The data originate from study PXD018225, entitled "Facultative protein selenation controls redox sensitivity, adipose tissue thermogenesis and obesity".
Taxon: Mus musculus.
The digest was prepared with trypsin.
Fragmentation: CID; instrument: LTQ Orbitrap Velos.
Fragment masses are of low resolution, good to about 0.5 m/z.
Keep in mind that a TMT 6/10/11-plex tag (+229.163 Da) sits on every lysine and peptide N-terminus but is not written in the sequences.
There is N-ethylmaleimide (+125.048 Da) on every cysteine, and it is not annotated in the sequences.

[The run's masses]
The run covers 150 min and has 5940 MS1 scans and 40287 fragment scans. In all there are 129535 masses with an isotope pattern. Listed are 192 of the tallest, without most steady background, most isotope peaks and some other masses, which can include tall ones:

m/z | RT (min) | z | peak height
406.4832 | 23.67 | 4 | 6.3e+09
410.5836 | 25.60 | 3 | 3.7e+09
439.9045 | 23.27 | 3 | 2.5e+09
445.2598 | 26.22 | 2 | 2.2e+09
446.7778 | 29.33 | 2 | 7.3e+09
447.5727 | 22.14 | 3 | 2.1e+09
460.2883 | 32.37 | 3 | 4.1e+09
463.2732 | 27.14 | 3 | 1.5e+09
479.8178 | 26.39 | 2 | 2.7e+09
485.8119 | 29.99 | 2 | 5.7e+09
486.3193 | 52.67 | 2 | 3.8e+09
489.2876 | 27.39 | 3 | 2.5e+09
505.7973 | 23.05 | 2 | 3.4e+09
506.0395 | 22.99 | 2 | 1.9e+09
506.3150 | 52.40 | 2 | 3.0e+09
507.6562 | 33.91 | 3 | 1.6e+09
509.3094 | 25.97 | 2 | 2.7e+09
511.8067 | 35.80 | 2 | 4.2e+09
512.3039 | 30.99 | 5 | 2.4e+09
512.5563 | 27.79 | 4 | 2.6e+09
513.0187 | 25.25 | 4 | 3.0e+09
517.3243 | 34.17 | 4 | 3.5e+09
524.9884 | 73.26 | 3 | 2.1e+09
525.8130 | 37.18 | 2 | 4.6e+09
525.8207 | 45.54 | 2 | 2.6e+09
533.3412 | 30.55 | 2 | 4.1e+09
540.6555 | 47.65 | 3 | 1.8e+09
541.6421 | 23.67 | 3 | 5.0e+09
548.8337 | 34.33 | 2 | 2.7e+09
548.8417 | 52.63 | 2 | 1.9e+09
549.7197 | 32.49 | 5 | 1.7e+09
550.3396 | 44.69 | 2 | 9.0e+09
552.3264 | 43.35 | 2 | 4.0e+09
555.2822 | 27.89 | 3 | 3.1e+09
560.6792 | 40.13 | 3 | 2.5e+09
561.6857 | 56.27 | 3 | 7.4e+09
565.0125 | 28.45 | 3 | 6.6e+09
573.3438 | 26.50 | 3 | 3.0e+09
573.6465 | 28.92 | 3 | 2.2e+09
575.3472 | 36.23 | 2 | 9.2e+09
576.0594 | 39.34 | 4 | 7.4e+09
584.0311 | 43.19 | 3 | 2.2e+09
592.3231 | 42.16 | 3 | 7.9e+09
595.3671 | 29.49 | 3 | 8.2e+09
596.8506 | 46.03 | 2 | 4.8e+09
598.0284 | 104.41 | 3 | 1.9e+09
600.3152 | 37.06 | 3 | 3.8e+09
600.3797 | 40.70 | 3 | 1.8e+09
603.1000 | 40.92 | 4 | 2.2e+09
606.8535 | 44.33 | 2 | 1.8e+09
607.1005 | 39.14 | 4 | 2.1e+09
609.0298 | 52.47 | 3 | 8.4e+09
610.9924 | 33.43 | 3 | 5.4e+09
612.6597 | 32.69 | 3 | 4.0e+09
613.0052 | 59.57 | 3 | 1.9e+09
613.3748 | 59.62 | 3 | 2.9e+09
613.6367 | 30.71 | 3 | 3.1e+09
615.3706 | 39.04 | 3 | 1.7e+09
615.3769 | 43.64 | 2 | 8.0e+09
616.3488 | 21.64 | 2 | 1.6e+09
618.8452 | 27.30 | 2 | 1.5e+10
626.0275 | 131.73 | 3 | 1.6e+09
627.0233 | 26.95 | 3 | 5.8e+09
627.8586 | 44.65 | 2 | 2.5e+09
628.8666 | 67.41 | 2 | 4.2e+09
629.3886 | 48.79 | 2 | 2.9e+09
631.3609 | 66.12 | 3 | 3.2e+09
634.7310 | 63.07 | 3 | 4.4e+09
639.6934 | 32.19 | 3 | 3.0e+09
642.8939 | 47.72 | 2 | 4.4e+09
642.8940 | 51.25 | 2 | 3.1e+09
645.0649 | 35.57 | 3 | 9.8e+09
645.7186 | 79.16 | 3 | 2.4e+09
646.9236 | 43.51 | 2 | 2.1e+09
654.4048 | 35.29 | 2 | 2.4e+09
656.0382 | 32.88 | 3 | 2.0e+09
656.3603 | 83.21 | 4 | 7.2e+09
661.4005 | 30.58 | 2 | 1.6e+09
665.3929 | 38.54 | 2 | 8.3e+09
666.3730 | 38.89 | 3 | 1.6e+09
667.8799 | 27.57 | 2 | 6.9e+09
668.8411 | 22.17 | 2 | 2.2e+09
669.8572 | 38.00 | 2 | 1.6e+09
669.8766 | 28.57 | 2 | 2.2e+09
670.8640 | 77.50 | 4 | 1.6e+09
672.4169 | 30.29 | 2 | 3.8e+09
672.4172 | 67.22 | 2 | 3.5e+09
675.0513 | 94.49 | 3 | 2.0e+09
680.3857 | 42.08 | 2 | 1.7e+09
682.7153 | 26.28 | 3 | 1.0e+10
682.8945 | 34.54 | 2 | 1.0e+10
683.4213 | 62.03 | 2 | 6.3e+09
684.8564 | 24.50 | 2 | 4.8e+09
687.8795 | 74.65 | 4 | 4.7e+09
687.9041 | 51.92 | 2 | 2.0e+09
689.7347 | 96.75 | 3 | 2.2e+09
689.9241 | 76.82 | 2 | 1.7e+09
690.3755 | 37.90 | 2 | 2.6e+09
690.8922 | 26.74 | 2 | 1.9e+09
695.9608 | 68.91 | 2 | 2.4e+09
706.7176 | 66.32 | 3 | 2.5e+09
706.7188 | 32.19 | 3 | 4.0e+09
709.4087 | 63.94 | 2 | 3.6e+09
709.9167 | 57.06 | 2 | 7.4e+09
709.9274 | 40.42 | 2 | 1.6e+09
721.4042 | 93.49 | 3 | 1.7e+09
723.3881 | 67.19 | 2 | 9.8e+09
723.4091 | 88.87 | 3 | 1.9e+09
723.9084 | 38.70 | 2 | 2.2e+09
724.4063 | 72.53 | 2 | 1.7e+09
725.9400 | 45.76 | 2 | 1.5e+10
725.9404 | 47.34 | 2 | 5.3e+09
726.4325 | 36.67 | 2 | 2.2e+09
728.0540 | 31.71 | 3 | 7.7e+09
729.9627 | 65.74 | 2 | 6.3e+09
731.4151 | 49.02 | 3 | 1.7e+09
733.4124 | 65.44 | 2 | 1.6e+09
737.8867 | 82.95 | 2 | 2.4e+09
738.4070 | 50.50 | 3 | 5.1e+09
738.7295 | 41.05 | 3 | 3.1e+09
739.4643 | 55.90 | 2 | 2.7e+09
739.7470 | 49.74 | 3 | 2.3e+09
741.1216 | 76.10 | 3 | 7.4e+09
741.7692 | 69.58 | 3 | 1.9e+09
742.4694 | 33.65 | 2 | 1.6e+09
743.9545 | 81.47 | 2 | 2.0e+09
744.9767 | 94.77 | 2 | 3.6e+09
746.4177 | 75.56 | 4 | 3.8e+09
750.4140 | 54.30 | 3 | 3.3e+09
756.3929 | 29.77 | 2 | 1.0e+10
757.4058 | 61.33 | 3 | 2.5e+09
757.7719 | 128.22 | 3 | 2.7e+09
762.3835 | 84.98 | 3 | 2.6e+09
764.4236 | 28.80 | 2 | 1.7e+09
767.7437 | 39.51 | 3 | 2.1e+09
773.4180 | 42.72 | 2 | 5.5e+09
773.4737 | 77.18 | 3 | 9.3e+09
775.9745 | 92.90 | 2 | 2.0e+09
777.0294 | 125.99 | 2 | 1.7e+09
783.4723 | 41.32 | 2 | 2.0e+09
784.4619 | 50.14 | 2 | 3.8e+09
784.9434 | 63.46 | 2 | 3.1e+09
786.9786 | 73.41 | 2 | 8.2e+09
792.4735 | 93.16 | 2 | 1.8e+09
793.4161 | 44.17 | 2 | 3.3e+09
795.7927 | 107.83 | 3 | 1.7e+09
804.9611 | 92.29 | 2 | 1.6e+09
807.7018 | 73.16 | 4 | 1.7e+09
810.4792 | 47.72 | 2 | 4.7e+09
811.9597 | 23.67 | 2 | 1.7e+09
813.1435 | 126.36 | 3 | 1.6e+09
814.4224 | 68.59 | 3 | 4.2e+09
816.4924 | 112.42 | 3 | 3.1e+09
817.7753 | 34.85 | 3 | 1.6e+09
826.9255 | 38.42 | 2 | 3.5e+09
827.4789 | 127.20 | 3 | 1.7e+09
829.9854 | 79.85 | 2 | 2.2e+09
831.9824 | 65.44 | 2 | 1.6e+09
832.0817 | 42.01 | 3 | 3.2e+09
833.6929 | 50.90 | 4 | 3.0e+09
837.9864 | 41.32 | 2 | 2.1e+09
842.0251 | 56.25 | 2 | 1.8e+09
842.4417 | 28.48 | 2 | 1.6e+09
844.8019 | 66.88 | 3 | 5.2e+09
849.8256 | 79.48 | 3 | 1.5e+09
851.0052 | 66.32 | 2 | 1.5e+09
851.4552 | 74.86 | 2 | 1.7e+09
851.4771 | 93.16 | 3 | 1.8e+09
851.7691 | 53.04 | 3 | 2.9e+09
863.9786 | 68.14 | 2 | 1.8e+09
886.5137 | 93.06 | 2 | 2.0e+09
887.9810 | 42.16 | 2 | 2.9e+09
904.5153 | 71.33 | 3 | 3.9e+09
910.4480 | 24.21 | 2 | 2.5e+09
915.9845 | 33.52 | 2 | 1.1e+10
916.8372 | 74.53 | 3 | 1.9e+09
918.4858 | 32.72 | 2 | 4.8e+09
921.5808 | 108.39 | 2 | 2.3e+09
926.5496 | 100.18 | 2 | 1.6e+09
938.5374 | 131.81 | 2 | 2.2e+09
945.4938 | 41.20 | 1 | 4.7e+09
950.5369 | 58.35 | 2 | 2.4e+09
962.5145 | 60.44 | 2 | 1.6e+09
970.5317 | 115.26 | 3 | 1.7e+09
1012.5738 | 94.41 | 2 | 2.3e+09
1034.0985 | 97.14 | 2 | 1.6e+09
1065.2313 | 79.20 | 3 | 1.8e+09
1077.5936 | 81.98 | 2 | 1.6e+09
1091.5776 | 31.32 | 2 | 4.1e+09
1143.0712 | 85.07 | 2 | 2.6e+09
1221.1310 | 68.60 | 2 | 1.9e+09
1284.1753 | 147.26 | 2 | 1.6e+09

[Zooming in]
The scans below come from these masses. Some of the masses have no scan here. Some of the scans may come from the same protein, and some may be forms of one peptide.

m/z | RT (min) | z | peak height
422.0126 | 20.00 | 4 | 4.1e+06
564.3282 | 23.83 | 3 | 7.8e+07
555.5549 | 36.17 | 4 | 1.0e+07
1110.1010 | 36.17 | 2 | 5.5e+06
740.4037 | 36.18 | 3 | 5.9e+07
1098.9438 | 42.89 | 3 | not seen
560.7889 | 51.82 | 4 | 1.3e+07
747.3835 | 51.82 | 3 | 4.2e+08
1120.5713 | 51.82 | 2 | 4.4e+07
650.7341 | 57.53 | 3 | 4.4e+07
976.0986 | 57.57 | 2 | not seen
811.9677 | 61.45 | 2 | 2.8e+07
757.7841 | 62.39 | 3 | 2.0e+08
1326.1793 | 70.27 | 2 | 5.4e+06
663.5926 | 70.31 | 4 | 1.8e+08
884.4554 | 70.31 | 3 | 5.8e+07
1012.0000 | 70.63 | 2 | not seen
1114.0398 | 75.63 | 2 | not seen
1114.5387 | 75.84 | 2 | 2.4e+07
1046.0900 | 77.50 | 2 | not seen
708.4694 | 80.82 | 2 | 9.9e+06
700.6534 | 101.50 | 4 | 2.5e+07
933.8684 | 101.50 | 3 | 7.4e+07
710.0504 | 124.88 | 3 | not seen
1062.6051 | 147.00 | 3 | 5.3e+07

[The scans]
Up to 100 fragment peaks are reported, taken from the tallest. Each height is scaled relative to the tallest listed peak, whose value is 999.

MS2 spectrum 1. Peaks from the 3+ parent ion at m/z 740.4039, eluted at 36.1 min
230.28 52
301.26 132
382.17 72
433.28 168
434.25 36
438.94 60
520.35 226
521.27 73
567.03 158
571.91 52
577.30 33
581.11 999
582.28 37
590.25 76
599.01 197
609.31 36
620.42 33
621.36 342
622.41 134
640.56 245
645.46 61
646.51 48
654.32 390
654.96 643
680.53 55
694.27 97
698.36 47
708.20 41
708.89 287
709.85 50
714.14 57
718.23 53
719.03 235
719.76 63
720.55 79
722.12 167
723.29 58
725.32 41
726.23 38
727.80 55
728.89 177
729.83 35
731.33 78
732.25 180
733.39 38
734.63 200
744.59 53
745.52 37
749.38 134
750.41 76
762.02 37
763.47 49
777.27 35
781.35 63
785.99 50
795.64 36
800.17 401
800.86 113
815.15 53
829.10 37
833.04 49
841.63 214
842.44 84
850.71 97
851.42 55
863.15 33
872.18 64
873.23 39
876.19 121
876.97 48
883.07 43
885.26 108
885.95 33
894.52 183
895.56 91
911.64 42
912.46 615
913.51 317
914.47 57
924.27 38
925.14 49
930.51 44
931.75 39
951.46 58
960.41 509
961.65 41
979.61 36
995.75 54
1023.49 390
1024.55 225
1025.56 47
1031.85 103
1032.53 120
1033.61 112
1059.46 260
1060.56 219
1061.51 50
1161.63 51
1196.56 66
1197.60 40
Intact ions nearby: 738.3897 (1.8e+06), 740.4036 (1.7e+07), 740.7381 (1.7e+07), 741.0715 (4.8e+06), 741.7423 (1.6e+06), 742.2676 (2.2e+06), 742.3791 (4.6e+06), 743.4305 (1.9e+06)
Match: APPNATLEHFYQTSGK
Posterior probability: 0.99
Source protein: Ceramide synthase 2 (Cers2, Q924Z4)
Explained peaks:
301.26  b1
433.28  y2
434.25  y2 M+1
520.35  y3
521.27  y3 M+1
581.11  b9^2+
599.01  y8^2+
609.31  b4
621.36  y4
622.41  y4 M+1
640.56  y15^3+
654.32  b10^2+
734.63  parent-H2O^3+
749.38  y5
750.41  y5 M+1
781.35  b6
800.17  b12^2+
841.63  b13-H2O^2+
850.71  b13^2+
894.52  b7 or y6-H2O
911.64  y14^2+
912.46  y6
913.51  y6 M+1
960.41  y15^2+
1023.49  b8
1024.55  b8 M+1
1059.46  y7
1060.56  y7 M+1
1196.56  y8
1197.60  y8 M+1

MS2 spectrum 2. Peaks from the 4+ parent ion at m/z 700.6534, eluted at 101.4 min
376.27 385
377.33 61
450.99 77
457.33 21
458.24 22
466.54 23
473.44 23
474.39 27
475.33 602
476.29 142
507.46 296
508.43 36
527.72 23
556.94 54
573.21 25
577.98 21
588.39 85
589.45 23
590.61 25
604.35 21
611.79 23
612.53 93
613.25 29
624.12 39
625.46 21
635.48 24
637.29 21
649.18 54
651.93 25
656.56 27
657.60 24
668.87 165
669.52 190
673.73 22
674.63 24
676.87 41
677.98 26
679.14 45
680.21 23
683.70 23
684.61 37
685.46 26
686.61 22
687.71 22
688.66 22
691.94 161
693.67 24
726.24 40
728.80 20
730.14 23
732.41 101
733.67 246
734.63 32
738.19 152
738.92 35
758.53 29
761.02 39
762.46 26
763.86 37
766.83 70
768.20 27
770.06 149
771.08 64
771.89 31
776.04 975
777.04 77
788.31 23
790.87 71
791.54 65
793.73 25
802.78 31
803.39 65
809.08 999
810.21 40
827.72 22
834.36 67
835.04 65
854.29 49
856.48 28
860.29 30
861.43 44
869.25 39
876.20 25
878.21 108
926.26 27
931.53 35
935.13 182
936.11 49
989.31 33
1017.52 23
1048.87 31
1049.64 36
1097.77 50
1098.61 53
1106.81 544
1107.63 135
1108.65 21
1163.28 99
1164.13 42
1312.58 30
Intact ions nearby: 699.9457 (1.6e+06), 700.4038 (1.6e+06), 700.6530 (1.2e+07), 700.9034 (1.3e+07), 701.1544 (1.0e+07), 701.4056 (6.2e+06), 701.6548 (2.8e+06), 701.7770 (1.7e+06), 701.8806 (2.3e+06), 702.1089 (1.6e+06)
Match: AKEILPLIEDSSNCDIVK
Posterior probability: 0.99
Source protein: Palmitoyltransferase ZDHHC13 (Zdhhc13, Q9CWU2)
Explained peaks:
376.27  y1
377.33  y1 M+1
475.33  y2
476.29  y2 M+1
507.46  b5^2+
588.39  y3
589.45  y3 M+1
612.53  b7^2+
668.87  b8^2+
732.41  y10^2+
733.67  b9^2+
878.21  b12^2+
931.53  y5
935.13  b13^2+
1106.81  b15^2+
1163.28  b16^2+

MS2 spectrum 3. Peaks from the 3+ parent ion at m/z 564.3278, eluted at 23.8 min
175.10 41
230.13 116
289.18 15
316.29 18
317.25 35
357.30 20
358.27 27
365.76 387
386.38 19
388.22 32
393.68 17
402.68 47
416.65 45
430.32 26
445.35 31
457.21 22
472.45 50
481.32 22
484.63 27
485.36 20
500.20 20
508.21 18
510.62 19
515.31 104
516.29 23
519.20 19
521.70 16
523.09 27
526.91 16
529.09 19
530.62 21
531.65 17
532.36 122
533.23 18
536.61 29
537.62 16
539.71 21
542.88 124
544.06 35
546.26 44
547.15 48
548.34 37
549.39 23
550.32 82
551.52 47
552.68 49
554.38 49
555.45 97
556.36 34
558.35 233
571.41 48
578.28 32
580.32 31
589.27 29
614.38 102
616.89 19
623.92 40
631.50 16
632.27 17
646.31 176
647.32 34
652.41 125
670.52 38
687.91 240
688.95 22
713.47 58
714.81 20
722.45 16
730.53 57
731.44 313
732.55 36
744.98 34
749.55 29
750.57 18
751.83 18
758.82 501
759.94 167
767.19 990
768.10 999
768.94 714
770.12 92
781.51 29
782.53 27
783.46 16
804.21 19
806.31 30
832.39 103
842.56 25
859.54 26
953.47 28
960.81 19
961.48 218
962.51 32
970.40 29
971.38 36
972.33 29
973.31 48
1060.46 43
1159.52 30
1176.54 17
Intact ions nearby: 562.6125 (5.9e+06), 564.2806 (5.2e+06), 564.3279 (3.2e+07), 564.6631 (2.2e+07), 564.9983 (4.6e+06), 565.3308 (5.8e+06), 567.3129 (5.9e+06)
Match: SAGSGGWEVVKR
Posterior probability: 0.99
Source protein: Transmembrane protein 214 (Tmem214, Q8BM55)
Explained peaks:
175.10  y1
317.25  b1
365.76  y4^2+
388.22  b2
445.35  b3
481.32  b8^2+
515.31  y2-NH3 or b4-NH3
532.36  y2
533.23  y2 M+1
542.88  y7-H2O^2+
558.35  parent-H2O^3+
589.27  b5
614.38  y3-NH3
623.92  y9^2+
646.31  b6
647.32  b6 M+1
652.41  y10^2+
687.91  y11^2+
713.47  y4-NH3
730.53  y4
758.82  b11^2+
832.39  b7
842.56  y5-NH3
859.54  y5
961.48  b8
962.51  b8 M+1
1060.46  b9
1159.52  b10

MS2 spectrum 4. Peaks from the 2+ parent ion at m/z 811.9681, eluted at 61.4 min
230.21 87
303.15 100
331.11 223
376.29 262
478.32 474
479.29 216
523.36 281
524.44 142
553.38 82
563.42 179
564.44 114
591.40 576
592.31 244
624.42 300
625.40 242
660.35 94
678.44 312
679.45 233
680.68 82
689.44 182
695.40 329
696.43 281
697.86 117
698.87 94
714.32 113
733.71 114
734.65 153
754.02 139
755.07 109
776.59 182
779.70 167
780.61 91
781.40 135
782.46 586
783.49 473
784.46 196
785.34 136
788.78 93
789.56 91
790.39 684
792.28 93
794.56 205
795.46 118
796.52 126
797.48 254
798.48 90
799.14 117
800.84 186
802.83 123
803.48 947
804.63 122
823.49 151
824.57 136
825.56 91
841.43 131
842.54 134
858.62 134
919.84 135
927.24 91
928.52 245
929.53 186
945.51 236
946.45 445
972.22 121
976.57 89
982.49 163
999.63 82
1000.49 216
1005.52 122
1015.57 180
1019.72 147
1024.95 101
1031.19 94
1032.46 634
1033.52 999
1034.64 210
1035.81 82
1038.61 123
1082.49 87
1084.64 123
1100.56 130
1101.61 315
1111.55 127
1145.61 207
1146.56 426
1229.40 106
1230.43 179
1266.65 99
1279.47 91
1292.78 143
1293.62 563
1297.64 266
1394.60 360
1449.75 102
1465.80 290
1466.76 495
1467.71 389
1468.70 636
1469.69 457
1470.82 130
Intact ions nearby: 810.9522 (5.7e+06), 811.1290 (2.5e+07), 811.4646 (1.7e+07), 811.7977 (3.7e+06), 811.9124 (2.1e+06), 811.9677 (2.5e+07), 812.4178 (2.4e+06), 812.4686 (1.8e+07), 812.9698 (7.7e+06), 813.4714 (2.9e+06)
Match: TFISYSATFK
Posterior probability: 0.99
Source protein: Ferroptosis suppressor protein 1 (Aifm2, Q8BUE4)
Explained peaks:
303.15  a1
331.11  b1
376.29  y1
478.32  b2
523.36  y2
563.42  a3
591.40  b3
592.31  b3 M+1
624.42  y3
660.35  b4-H2O
678.44  b4
695.40  y4
782.46  y5
802.83  parent-H2O^2+
823.49  b5-H2O
841.43  b5
928.52  b6
929.53  b6 M+1
945.51  y6
999.63  b7
1015.57  y7-NH3
1032.46  y7
1082.49  b8-H2O
1100.56  b8
1145.61  y8
1292.78  y9

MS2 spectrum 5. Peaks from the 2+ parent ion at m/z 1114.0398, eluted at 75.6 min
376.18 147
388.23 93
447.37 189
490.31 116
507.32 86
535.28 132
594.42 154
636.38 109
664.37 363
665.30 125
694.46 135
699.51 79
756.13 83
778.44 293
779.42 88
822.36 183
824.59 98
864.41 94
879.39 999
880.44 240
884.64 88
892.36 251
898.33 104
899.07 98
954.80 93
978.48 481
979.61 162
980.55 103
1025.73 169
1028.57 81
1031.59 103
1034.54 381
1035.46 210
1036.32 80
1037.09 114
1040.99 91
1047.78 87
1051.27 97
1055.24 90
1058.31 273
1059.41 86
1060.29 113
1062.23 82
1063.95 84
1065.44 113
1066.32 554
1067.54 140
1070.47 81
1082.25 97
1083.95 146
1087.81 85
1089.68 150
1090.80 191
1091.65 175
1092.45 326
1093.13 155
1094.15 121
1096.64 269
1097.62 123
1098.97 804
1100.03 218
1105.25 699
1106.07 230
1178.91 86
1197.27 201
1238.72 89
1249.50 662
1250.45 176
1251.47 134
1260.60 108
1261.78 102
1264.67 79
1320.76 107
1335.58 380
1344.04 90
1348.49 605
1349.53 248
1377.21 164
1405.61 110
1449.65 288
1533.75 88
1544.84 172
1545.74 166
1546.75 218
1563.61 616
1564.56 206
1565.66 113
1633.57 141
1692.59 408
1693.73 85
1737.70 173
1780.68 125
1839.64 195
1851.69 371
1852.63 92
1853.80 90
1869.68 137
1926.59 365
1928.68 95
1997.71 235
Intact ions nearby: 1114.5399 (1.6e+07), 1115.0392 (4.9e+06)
Match: ASFENNCEVGCFAK
Posterior probability: 0.99
Source protein: Eukaryotic translation initiation factor 6 (Eif6, O55135)
Explained peaks:
376.18  y1
388.23  b2
447.37  y2
507.32  a3
535.28  b3
594.42  y3
636.38  a4
664.37  b4
665.30  b4 M+1
778.44  b5
779.42  b5 M+1
822.36  y4
864.41  a6
879.39  y5
880.44  y5 M+1
892.36  b6
978.48  y6
979.61  y6 M+1
1092.45  a7
1105.25  parent-H2O^2+
1249.50  b8
1250.45  b8 M+1
1335.58  y8
1348.49  b9
1349.53  b9 M+1
1405.61  b10
1449.65  y9
1563.61  y10
1564.56  y10 M+1
1633.57  b11
1692.59  y11
1693.73  y11 M+1
1780.68  b12
1839.64  y12
1851.69  b13
1852.63  b13 M+1
1926.59  y13

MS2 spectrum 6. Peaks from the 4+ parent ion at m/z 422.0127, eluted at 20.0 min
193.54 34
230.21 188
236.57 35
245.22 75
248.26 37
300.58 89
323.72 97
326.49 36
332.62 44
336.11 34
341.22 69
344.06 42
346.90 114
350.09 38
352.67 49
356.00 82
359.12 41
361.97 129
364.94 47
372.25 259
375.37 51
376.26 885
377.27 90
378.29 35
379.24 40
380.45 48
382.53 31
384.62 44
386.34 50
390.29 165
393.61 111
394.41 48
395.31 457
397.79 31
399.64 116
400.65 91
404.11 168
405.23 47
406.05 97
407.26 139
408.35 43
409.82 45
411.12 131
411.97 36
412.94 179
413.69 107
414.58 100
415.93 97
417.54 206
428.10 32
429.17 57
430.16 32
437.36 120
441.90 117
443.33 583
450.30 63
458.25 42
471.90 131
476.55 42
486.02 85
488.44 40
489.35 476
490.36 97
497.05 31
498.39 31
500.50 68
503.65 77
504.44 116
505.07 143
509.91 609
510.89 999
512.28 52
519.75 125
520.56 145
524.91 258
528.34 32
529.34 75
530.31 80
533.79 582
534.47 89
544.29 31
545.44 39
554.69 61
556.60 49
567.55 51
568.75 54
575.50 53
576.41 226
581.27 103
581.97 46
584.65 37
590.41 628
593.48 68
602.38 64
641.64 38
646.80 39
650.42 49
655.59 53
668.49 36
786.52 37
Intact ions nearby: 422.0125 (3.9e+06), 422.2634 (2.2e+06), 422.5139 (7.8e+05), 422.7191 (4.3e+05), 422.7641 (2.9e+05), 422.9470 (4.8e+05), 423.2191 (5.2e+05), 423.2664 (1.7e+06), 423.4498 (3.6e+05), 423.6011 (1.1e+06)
Match: RNQDRPSLLK
Posterior probability: 0.98
Source protein: Ceramide synthase 2 (Cers2, Q924Z4)
Explained peaks:
372.25  b4^2+
376.26  y1
377.27  y1 M+1
386.34  b1
417.54  parent-H2O^4+
471.90  y6^2+
489.35  y2
490.36  y2 M+1
602.38  y3
786.52  y5

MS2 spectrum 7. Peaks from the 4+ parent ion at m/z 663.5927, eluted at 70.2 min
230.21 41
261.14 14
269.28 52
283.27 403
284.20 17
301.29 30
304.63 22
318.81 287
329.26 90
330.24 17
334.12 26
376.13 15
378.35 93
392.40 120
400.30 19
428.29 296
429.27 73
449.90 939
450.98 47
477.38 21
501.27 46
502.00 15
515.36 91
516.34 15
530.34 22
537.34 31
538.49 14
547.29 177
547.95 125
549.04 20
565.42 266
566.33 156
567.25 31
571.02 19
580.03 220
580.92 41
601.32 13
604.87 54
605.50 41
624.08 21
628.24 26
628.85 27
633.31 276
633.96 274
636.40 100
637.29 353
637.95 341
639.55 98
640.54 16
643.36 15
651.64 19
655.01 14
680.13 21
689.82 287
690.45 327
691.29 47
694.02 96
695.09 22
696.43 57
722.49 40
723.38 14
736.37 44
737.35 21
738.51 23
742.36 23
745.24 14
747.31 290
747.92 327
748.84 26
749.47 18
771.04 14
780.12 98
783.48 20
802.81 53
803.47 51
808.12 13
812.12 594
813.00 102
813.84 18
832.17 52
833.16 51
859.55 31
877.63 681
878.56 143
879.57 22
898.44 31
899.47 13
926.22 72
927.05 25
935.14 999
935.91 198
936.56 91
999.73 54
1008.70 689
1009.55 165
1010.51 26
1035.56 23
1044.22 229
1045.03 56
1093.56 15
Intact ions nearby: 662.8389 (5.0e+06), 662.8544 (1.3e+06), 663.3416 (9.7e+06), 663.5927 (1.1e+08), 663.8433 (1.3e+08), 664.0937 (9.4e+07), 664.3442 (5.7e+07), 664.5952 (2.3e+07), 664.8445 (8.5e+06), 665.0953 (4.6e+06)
Match: VVHAFDMEDLGDKAVYCR
Posterior probability: 0.99
Source protein: CDGSH iron-sulfur domain-containing protein 1 (Cisd1, Q91WS0)
Explained peaks:
283.27  b3^2+
301.29  a1
318.81  b4^2+
329.26  b1
392.40  b5^2+
428.29  b2
429.27  b2 M+1
449.90  b6^2+
515.36  b7^2+
537.34  a3
547.29  y6^2+ or b3-H2O
565.42  b3
580.03  b8^2+
636.40  b4
637.29  b9^2+
639.55  b13^3+
689.82  y9^2+
694.02  b10^2+
722.49  b11^2+
736.37  y5
737.35  y5 M+1
747.31  y10^2+
780.12  b12^2+
812.12  y11^2+
877.63  y12^2+
898.44  b6
899.47  b6 M+1
935.14  y13^2+
1008.70  y14^2+
1044.22  y15^2+

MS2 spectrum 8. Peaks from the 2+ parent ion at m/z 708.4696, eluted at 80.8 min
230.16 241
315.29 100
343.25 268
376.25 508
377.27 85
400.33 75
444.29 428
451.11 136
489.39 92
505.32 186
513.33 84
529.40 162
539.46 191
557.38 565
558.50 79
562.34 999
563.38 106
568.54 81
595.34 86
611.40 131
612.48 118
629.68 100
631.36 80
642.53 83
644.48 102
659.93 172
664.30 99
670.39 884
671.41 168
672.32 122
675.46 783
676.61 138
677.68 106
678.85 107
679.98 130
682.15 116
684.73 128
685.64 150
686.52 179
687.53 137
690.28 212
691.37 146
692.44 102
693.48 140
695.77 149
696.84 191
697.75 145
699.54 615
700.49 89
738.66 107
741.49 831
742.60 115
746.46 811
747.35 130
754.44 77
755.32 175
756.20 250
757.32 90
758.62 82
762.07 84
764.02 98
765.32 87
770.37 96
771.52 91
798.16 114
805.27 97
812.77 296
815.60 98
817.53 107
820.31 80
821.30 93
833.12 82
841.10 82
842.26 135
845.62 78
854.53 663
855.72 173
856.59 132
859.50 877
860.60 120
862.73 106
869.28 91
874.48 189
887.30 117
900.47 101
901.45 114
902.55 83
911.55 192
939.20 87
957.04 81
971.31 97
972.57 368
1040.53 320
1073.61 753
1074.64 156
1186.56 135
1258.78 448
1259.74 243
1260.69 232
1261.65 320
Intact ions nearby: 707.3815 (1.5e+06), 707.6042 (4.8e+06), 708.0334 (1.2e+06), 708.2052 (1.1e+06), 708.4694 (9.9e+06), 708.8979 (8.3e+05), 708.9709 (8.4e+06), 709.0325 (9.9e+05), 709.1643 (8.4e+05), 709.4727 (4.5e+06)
Match: LTILALGEK
Posterior probability: 0.99
Source protein: MORC family CW-type zinc finger protein 3 (Morc3, F7BJB9)
Explained peaks:
315.29  a1
343.25  b1
376.25  y1
377.27  y1 M+1
444.29  b2
505.32  y2
529.40  a3
557.38  b3
558.50  b3 M+1
562.34  y3
563.38  y3 M+1
670.39  b4
671.41  b4 M+1
675.46  y4
676.61  y4 M+1
699.54  parent-H2O^2+
741.49  b5
742.60  b5 M+1
746.46  y5
747.35  y5 M+1
854.53  b6
855.72  b6 M+1
859.50  y6
860.60  y6 M+1
911.55  b7
972.57  y7
1040.53  b8
1073.61  y8
1074.64  y8 M+1

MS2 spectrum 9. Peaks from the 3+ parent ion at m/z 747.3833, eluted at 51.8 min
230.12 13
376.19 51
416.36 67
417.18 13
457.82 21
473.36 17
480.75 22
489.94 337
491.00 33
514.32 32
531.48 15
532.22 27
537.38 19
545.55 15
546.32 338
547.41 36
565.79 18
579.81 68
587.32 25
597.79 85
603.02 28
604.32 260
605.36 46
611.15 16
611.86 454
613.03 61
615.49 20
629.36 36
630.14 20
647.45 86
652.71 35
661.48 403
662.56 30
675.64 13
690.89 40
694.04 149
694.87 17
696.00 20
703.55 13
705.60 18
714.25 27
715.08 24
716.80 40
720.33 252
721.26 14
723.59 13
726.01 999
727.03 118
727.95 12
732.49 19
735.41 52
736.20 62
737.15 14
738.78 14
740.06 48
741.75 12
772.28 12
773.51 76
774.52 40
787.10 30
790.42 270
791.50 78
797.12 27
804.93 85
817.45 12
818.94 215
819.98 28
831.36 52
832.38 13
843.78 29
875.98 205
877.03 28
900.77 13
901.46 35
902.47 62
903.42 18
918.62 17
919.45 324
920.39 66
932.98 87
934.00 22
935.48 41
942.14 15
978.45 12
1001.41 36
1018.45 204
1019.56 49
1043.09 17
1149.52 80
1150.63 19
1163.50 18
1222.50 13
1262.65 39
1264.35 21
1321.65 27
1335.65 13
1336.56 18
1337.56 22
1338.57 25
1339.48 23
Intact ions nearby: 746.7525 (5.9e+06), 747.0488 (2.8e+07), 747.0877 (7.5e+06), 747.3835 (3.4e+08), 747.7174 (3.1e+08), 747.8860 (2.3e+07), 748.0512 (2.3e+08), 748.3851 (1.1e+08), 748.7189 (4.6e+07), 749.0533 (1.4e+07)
Match: TFTDHM(+15.99)LMVEWNNK
Posterior probability: 0.99
Source protein: Branched-chain-amino-acid aminotransferase, mitochondrial (Bcat2, O35855)
Explained peaks:
376.19  y1
416.36  b5^2+
489.94  b6^2+
546.32  b7^2+
587.32  y3-NH3
604.32  y3
605.36  y3 M+1
611.86  b8^2+
661.48  b9^2+
716.80  b10-H2O^2+
726.01  b10^2+
790.42  y4
791.50  y4 M+1
818.94  b11^2+
875.98  b12^2+
901.46  y5-H2O
902.47  y5-NH3
903.42  y5-NH3 M+1
919.45  y5
920.39  y5 M+1
932.98  b13^2+
1018.45  y6
1019.56  y6 M+1
1149.52  y7
1150.63  y7 M+1
1222.50  b8
1262.65  y8
1321.65  b9

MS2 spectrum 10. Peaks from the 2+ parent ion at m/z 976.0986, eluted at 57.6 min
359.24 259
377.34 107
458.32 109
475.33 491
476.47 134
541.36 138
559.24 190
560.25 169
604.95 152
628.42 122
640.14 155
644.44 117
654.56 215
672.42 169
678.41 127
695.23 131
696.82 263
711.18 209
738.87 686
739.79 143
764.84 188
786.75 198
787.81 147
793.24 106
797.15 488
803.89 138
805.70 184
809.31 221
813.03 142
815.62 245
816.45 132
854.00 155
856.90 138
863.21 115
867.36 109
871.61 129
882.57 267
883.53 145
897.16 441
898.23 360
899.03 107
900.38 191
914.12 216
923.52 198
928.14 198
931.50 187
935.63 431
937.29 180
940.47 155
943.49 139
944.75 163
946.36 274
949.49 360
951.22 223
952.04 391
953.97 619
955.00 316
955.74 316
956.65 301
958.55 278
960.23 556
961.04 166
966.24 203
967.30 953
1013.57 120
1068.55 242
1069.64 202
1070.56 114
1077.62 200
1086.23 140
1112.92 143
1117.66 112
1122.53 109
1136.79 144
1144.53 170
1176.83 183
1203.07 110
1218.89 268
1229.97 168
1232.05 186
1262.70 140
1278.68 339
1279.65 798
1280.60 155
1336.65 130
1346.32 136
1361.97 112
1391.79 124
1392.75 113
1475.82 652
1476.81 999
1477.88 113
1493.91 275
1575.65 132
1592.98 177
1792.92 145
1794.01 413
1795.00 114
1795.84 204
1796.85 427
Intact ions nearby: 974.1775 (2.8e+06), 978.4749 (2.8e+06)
Match: EVTLPLPRPQ(+0.98)DVK
Posterior probability: 0.85
Not ruled out: EVTLPLPRPQDVK isolated at M+1 0.05
Either deamidation, or the instrument picked a heavier isotope.
Source protein: Collagen alpha-1(XII) chain (Col12a1, Q60847)
Explained peaks (top candidate):
359.24  b1
458.32  b2
475.33  y2
476.47  y2 M+1
541.36  b3-H2O
559.24  b3
644.44  a4
672.42  b4
738.87  b11^2+
797.15  y12^2+
816.45  y5
882.57  b6
883.53  b6 M+1
967.30  parent-H2O^2+
1069.64  y7
1070.56  y7 M+1
1117.66  b8-H2O
1262.70  y9-NH3
1279.65  y9
1280.60  y9 M+1
1476.81  b11
1477.88  b11 M+1
1493.91  y11
1592.98  y12

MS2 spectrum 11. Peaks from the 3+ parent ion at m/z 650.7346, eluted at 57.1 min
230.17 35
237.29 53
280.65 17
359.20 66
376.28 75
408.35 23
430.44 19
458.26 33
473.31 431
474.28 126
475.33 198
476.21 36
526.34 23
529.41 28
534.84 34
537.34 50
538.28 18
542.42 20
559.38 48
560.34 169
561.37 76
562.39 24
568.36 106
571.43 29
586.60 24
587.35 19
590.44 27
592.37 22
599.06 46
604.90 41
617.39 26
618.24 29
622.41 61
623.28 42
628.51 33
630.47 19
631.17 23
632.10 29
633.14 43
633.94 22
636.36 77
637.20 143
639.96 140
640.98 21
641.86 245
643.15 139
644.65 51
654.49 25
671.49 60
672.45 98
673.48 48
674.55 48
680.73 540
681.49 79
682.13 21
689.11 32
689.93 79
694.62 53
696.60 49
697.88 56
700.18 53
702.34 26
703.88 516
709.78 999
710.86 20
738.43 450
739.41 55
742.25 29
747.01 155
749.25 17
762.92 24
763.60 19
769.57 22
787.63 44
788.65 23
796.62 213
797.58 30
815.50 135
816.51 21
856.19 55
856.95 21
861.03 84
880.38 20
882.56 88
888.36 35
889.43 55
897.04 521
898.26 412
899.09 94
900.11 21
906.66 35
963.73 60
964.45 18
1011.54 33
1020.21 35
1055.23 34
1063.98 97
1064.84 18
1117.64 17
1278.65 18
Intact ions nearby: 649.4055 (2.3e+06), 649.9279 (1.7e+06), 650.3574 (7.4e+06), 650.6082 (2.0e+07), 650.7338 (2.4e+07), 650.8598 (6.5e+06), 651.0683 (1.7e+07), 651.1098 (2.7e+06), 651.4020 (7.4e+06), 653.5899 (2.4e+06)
Against scan 10, this peptide measures about 1.00 Da lighter. Shared peaks include scan 10's b2, b3, b4, b6, b11^2+ and y2.
Match: EVTLPLPRPQDVK
Posterior probability: 0.99
Source protein: Collagen alpha-1(XII) chain (Col12a1, Q60847)
Explained peaks:
376.28  y1
458.26  b2
475.33  y2
476.21  y2 M+1
534.84  y7^2+
559.38  b3
568.36  b8^2+
590.44  y3
639.96  y9^2+
672.45  b4
673.48  b4 M+1
680.73  b10^2+
696.60  y10^2+
738.43  b11^2+
747.01  y11^2+
769.57  b5
796.62  y12^2+
815.50  y5
816.51  y5 M+1
882.56  b6

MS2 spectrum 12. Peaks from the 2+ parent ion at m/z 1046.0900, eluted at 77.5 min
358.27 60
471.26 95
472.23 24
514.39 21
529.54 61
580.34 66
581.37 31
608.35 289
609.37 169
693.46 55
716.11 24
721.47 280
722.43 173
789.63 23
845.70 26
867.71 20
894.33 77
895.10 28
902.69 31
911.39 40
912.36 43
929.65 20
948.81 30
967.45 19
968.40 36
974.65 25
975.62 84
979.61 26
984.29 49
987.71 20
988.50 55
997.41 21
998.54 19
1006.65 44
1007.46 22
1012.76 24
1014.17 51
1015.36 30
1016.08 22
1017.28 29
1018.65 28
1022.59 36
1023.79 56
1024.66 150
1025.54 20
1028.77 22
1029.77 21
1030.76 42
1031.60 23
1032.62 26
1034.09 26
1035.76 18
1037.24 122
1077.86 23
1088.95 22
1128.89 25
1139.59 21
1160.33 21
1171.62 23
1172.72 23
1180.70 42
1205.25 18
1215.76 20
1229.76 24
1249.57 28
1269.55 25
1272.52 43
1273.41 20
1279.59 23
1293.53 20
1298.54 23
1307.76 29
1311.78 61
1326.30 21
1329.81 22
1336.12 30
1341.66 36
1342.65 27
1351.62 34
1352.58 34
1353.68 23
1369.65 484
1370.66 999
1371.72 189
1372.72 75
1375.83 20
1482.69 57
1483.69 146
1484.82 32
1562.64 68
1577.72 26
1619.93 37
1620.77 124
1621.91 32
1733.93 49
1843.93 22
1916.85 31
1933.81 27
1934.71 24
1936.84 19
Match: QLHIPTMENGPELILR isolated at M+1
Posterior probability: 0.75
Not ruled out: QLHIPTMEN(+0.98)GPELILR 0.25
Either deamidation, or the instrument picked a heavier isotope.
Source protein: Branched-chain-amino-acid aminotransferase, mitochondrial (Bcat2, O35855)
Explained peaks (top candidate):
358.27  b1
471.26  b2
472.23  b2 M+1
514.39  y4
580.34  a3
608.35  b3
693.46  a4
721.47  b4
1032.62  b7-H2O
1171.62  y10
1351.62  y12-H2O
1352.58  y12-NH3
1353.68  y12-NH3 M+1
1369.65  y12
1482.69  y13
1619.93  y14

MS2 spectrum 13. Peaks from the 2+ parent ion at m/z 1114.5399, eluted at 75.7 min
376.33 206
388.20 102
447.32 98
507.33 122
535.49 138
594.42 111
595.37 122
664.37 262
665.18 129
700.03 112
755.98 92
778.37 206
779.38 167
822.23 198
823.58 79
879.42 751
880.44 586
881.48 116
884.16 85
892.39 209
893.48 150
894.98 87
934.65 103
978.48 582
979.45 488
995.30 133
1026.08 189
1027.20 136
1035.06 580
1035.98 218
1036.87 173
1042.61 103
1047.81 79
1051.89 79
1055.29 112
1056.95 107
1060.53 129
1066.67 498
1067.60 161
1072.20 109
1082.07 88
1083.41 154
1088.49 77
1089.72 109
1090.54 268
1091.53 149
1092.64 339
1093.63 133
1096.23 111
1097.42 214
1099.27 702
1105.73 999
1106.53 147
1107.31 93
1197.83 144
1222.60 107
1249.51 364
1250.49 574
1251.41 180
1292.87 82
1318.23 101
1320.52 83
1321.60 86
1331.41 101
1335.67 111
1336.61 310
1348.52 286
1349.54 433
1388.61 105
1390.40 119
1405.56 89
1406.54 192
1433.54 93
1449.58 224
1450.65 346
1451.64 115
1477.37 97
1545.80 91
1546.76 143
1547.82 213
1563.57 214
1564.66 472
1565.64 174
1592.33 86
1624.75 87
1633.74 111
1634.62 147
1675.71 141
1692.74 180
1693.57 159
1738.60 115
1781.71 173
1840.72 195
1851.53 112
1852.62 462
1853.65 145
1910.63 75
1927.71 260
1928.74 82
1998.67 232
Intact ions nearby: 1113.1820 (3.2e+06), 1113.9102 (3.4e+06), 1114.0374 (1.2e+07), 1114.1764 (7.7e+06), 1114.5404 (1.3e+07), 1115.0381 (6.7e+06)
Match: ASFENNCEVGCFAK isolated at M+1
Posterior probability: 0.85
Not ruled out: ASFENN(+0.98)CEVGCFAK 0.05; ASFEN(+0.98)NCEVGCFAK 0.05
Either deamidation, or the instrument picked a heavier isotope.
Source protein: Eukaryotic translation initiation factor 6 (Eif6, O55135)
Explained peaks (top candidate):
376.33  y1
388.20  b2
447.32  y2
507.33  a3
594.42  y3
664.37  b4
665.18  b4 M+1
778.37  b5
879.42  y5
892.39  b6
893.48  b6 M+1
978.48  y6
1090.54  y7-NH3
1091.53  y7-NH3 M+1
1249.51  b8
1335.67  y8
1348.52  b9
1388.61  b10-NH3
1405.56  b10
1449.58  y9
1563.57  y10
1633.74  b11
1675.71  y11-NH3
1692.74  y11
1693.57  y11 M+1

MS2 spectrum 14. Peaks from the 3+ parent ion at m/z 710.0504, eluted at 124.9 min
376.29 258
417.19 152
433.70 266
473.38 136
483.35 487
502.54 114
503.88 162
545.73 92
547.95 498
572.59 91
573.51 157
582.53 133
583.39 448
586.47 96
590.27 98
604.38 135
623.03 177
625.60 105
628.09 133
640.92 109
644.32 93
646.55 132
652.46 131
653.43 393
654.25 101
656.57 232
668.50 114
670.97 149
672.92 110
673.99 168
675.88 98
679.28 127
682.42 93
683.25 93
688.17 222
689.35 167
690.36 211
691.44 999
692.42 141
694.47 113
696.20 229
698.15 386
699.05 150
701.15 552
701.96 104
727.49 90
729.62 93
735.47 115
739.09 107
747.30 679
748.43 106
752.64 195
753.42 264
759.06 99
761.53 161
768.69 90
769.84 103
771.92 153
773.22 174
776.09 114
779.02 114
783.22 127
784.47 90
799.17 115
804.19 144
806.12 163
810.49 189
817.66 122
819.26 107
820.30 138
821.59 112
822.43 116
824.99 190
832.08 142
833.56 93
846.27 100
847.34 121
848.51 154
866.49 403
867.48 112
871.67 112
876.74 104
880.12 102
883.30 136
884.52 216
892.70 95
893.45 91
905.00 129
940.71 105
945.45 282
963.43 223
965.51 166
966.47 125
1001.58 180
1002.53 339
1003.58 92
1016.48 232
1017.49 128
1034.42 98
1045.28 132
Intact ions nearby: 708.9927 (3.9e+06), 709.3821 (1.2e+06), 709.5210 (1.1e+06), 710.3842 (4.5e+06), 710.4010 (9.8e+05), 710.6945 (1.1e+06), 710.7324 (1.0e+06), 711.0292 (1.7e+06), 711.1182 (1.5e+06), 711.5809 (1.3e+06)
Match: no confident match

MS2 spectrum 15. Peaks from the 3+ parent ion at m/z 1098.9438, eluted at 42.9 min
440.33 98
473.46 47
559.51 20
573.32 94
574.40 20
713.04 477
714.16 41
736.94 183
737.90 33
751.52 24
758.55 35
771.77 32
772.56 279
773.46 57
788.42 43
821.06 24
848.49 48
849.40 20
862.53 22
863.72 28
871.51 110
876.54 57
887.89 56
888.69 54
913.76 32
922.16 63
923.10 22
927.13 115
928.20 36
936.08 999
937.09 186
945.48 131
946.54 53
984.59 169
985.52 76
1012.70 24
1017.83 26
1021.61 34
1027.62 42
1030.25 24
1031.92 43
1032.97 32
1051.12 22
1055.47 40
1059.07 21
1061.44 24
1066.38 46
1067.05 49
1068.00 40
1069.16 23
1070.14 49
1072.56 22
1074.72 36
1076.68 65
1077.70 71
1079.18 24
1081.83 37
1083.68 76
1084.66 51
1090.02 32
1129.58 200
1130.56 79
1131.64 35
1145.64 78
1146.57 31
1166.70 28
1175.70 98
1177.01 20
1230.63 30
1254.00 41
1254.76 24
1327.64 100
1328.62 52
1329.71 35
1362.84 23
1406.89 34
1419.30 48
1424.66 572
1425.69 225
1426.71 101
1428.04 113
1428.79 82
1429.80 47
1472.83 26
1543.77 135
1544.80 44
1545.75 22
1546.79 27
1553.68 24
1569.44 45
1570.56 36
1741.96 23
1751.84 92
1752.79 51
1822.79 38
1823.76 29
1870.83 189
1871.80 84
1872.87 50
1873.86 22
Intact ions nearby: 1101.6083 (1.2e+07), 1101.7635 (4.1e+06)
Match: EQTTVKPTEAPTEPPTPSPPPTIPPAR
Posterior probability: 0.99
Source protein: Collagen alpha-1(XII) chain (Col12a1, Q60847)
Explained peaks:
440.33  y4
573.32  b6^2+
713.04  y14^2+
736.94  b9^2+
751.52  y7
772.56  b10^2+
788.42  b5
848.49  y8
849.40  y8 M+1
871.51  b12^2+
876.54  y17^2+
927.13  b13-H2O^2+
936.08  b13^2+
945.48  y9
946.54  y9 M+1
984.59  b14^2+
1083.68  b16^2+
1129.58  y11
1130.56  y11 M+1
1145.64  b6
1146.57  b6 M+1
1175.70  b18^2+
1230.63  y12
1327.64  y13
1328.62  y13 M+1
1424.66  y14
1425.69  y14 M+1
1428.04  b23^2+
1472.83  b9
1543.77  b10
1544.80  b10 M+1
1553.68  y15
1741.96  b12
1751.84  y17
1752.79  y17 M+1
1822.79  y18
1823.76  y18 M+1
1870.83  b13
1871.80  b13 M+1

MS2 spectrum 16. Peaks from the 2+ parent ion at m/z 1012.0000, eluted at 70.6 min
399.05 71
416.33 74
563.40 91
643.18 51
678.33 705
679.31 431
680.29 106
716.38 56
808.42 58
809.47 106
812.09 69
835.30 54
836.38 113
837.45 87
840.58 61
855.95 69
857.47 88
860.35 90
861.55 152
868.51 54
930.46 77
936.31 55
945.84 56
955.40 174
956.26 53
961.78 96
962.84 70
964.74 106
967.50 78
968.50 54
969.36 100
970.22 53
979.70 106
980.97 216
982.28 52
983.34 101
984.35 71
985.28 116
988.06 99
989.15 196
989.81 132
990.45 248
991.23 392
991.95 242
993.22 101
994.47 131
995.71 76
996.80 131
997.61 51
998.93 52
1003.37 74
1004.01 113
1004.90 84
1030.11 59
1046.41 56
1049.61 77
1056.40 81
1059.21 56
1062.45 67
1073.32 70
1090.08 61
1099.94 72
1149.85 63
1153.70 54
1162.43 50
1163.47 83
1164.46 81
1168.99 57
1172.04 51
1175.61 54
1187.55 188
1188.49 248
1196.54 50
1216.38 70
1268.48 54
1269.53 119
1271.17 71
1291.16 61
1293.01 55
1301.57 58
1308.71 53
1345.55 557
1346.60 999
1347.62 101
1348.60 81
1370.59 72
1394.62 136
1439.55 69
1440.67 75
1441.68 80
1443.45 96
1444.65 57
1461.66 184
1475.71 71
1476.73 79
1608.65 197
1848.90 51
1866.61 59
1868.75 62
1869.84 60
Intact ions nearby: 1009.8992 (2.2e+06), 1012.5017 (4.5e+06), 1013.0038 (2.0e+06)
Match: WFDGTPTEQSNWGLR
Posterior probability: 0.99
Source protein: Secretory phospholipase A2 receptor (Pla2r1, Q62028)
Explained peaks:
416.33  b1
563.40  b2
678.33  b3
808.42  a5
836.38  b5
860.35  y7
1163.47  b8
1187.55  y10
1345.55  y12
1475.71  b11-NH3
1476.73  b11-NH3 M+1
1848.90  b14

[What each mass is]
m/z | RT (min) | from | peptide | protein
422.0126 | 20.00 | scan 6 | RNQDRPSLLK | Cers2
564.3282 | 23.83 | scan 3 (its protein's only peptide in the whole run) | SAGSGGWEVVKR | Tmem214 (rests on one peptide)
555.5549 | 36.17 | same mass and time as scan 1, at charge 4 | APPNATLEHFYQTSGK | Cers2
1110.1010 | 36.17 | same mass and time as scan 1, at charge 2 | APPNATLEHFYQTSGK | Cers2
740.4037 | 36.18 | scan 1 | APPNATLEHFYQTSGK | Cers2
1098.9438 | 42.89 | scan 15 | EQTTVKPTEAPTEPPTPSPPPTIPPAR | Col12a1
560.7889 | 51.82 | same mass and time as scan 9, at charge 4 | TFTDHM(+15.99)LMVEWNNK | Bcat2
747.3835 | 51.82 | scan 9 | TFTDHM(+15.99)LMVEWNNK | Bcat2
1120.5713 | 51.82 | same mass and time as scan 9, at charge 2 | TFTDHM(+15.99)LMVEWNNK | Bcat2
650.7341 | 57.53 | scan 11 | EVTLPLPRPQDVK | Col12a1
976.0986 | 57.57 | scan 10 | EVTLPLPRPQ(+0.98)DVK | Col12a1
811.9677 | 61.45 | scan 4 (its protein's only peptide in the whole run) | TFISYSATFK | Aifm2 (rests on one peptide)
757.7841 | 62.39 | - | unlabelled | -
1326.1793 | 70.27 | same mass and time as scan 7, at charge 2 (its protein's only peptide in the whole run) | VVHAFDMEDLGDKAVYCR | Cisd1 (rests on one peptide)
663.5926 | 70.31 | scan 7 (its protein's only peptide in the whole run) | VVHAFDMEDLGDKAVYCR | Cisd1 (rests on one peptide)
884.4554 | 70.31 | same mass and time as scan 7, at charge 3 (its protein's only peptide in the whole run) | VVHAFDMEDLGDKAVYCR | Cisd1 (rests on one peptide)
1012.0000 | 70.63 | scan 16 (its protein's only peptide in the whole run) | WFDGTPTEQSNWGLR | Pla2r1 (rests on one peptide)
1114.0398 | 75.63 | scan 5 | ASFENNCEVGCFAK | Eif6
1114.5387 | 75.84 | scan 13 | ASFENNCEVGCFAK isolated at M+1 | Eif6
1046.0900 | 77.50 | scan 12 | QLHIPTMENGPELILR isolated at M+1 (uncertain) | Bcat2
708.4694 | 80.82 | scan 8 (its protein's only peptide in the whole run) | LTILALGEK | Morc3 (rests on one peptide)
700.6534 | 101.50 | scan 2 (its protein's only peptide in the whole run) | AKEILPLIEDSSNCDIVK | Zdhhc13 (rests on one peptide)
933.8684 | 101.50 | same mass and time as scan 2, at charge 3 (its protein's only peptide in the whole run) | AKEILPLIEDSSNCDIVK | Zdhhc13 (rests on one peptide)
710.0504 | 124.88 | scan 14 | unlabelled | -
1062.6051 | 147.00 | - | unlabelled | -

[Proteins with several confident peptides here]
- Scans 1 and 6: 2 peptides of Ceramide synthase 2 (Cers2, Q924Z4). These scans cover residues 78-93 and 122-131 of its 380 residues.
- Scans 9 and 12: 2 peptides of Branched-chain-amino-acid aminotransferase, mitochondrial (Bcat2, O35855). These scans cover residues 60-73 and 357-372 of its 393 residues.
- Scans 10, 11 and 15: 2 peptides of Collagen alpha-1(XII) chain (Col12a1, Q60847). These scans cover residues 1561-1573 and 2290-2316 of its 3120 residues.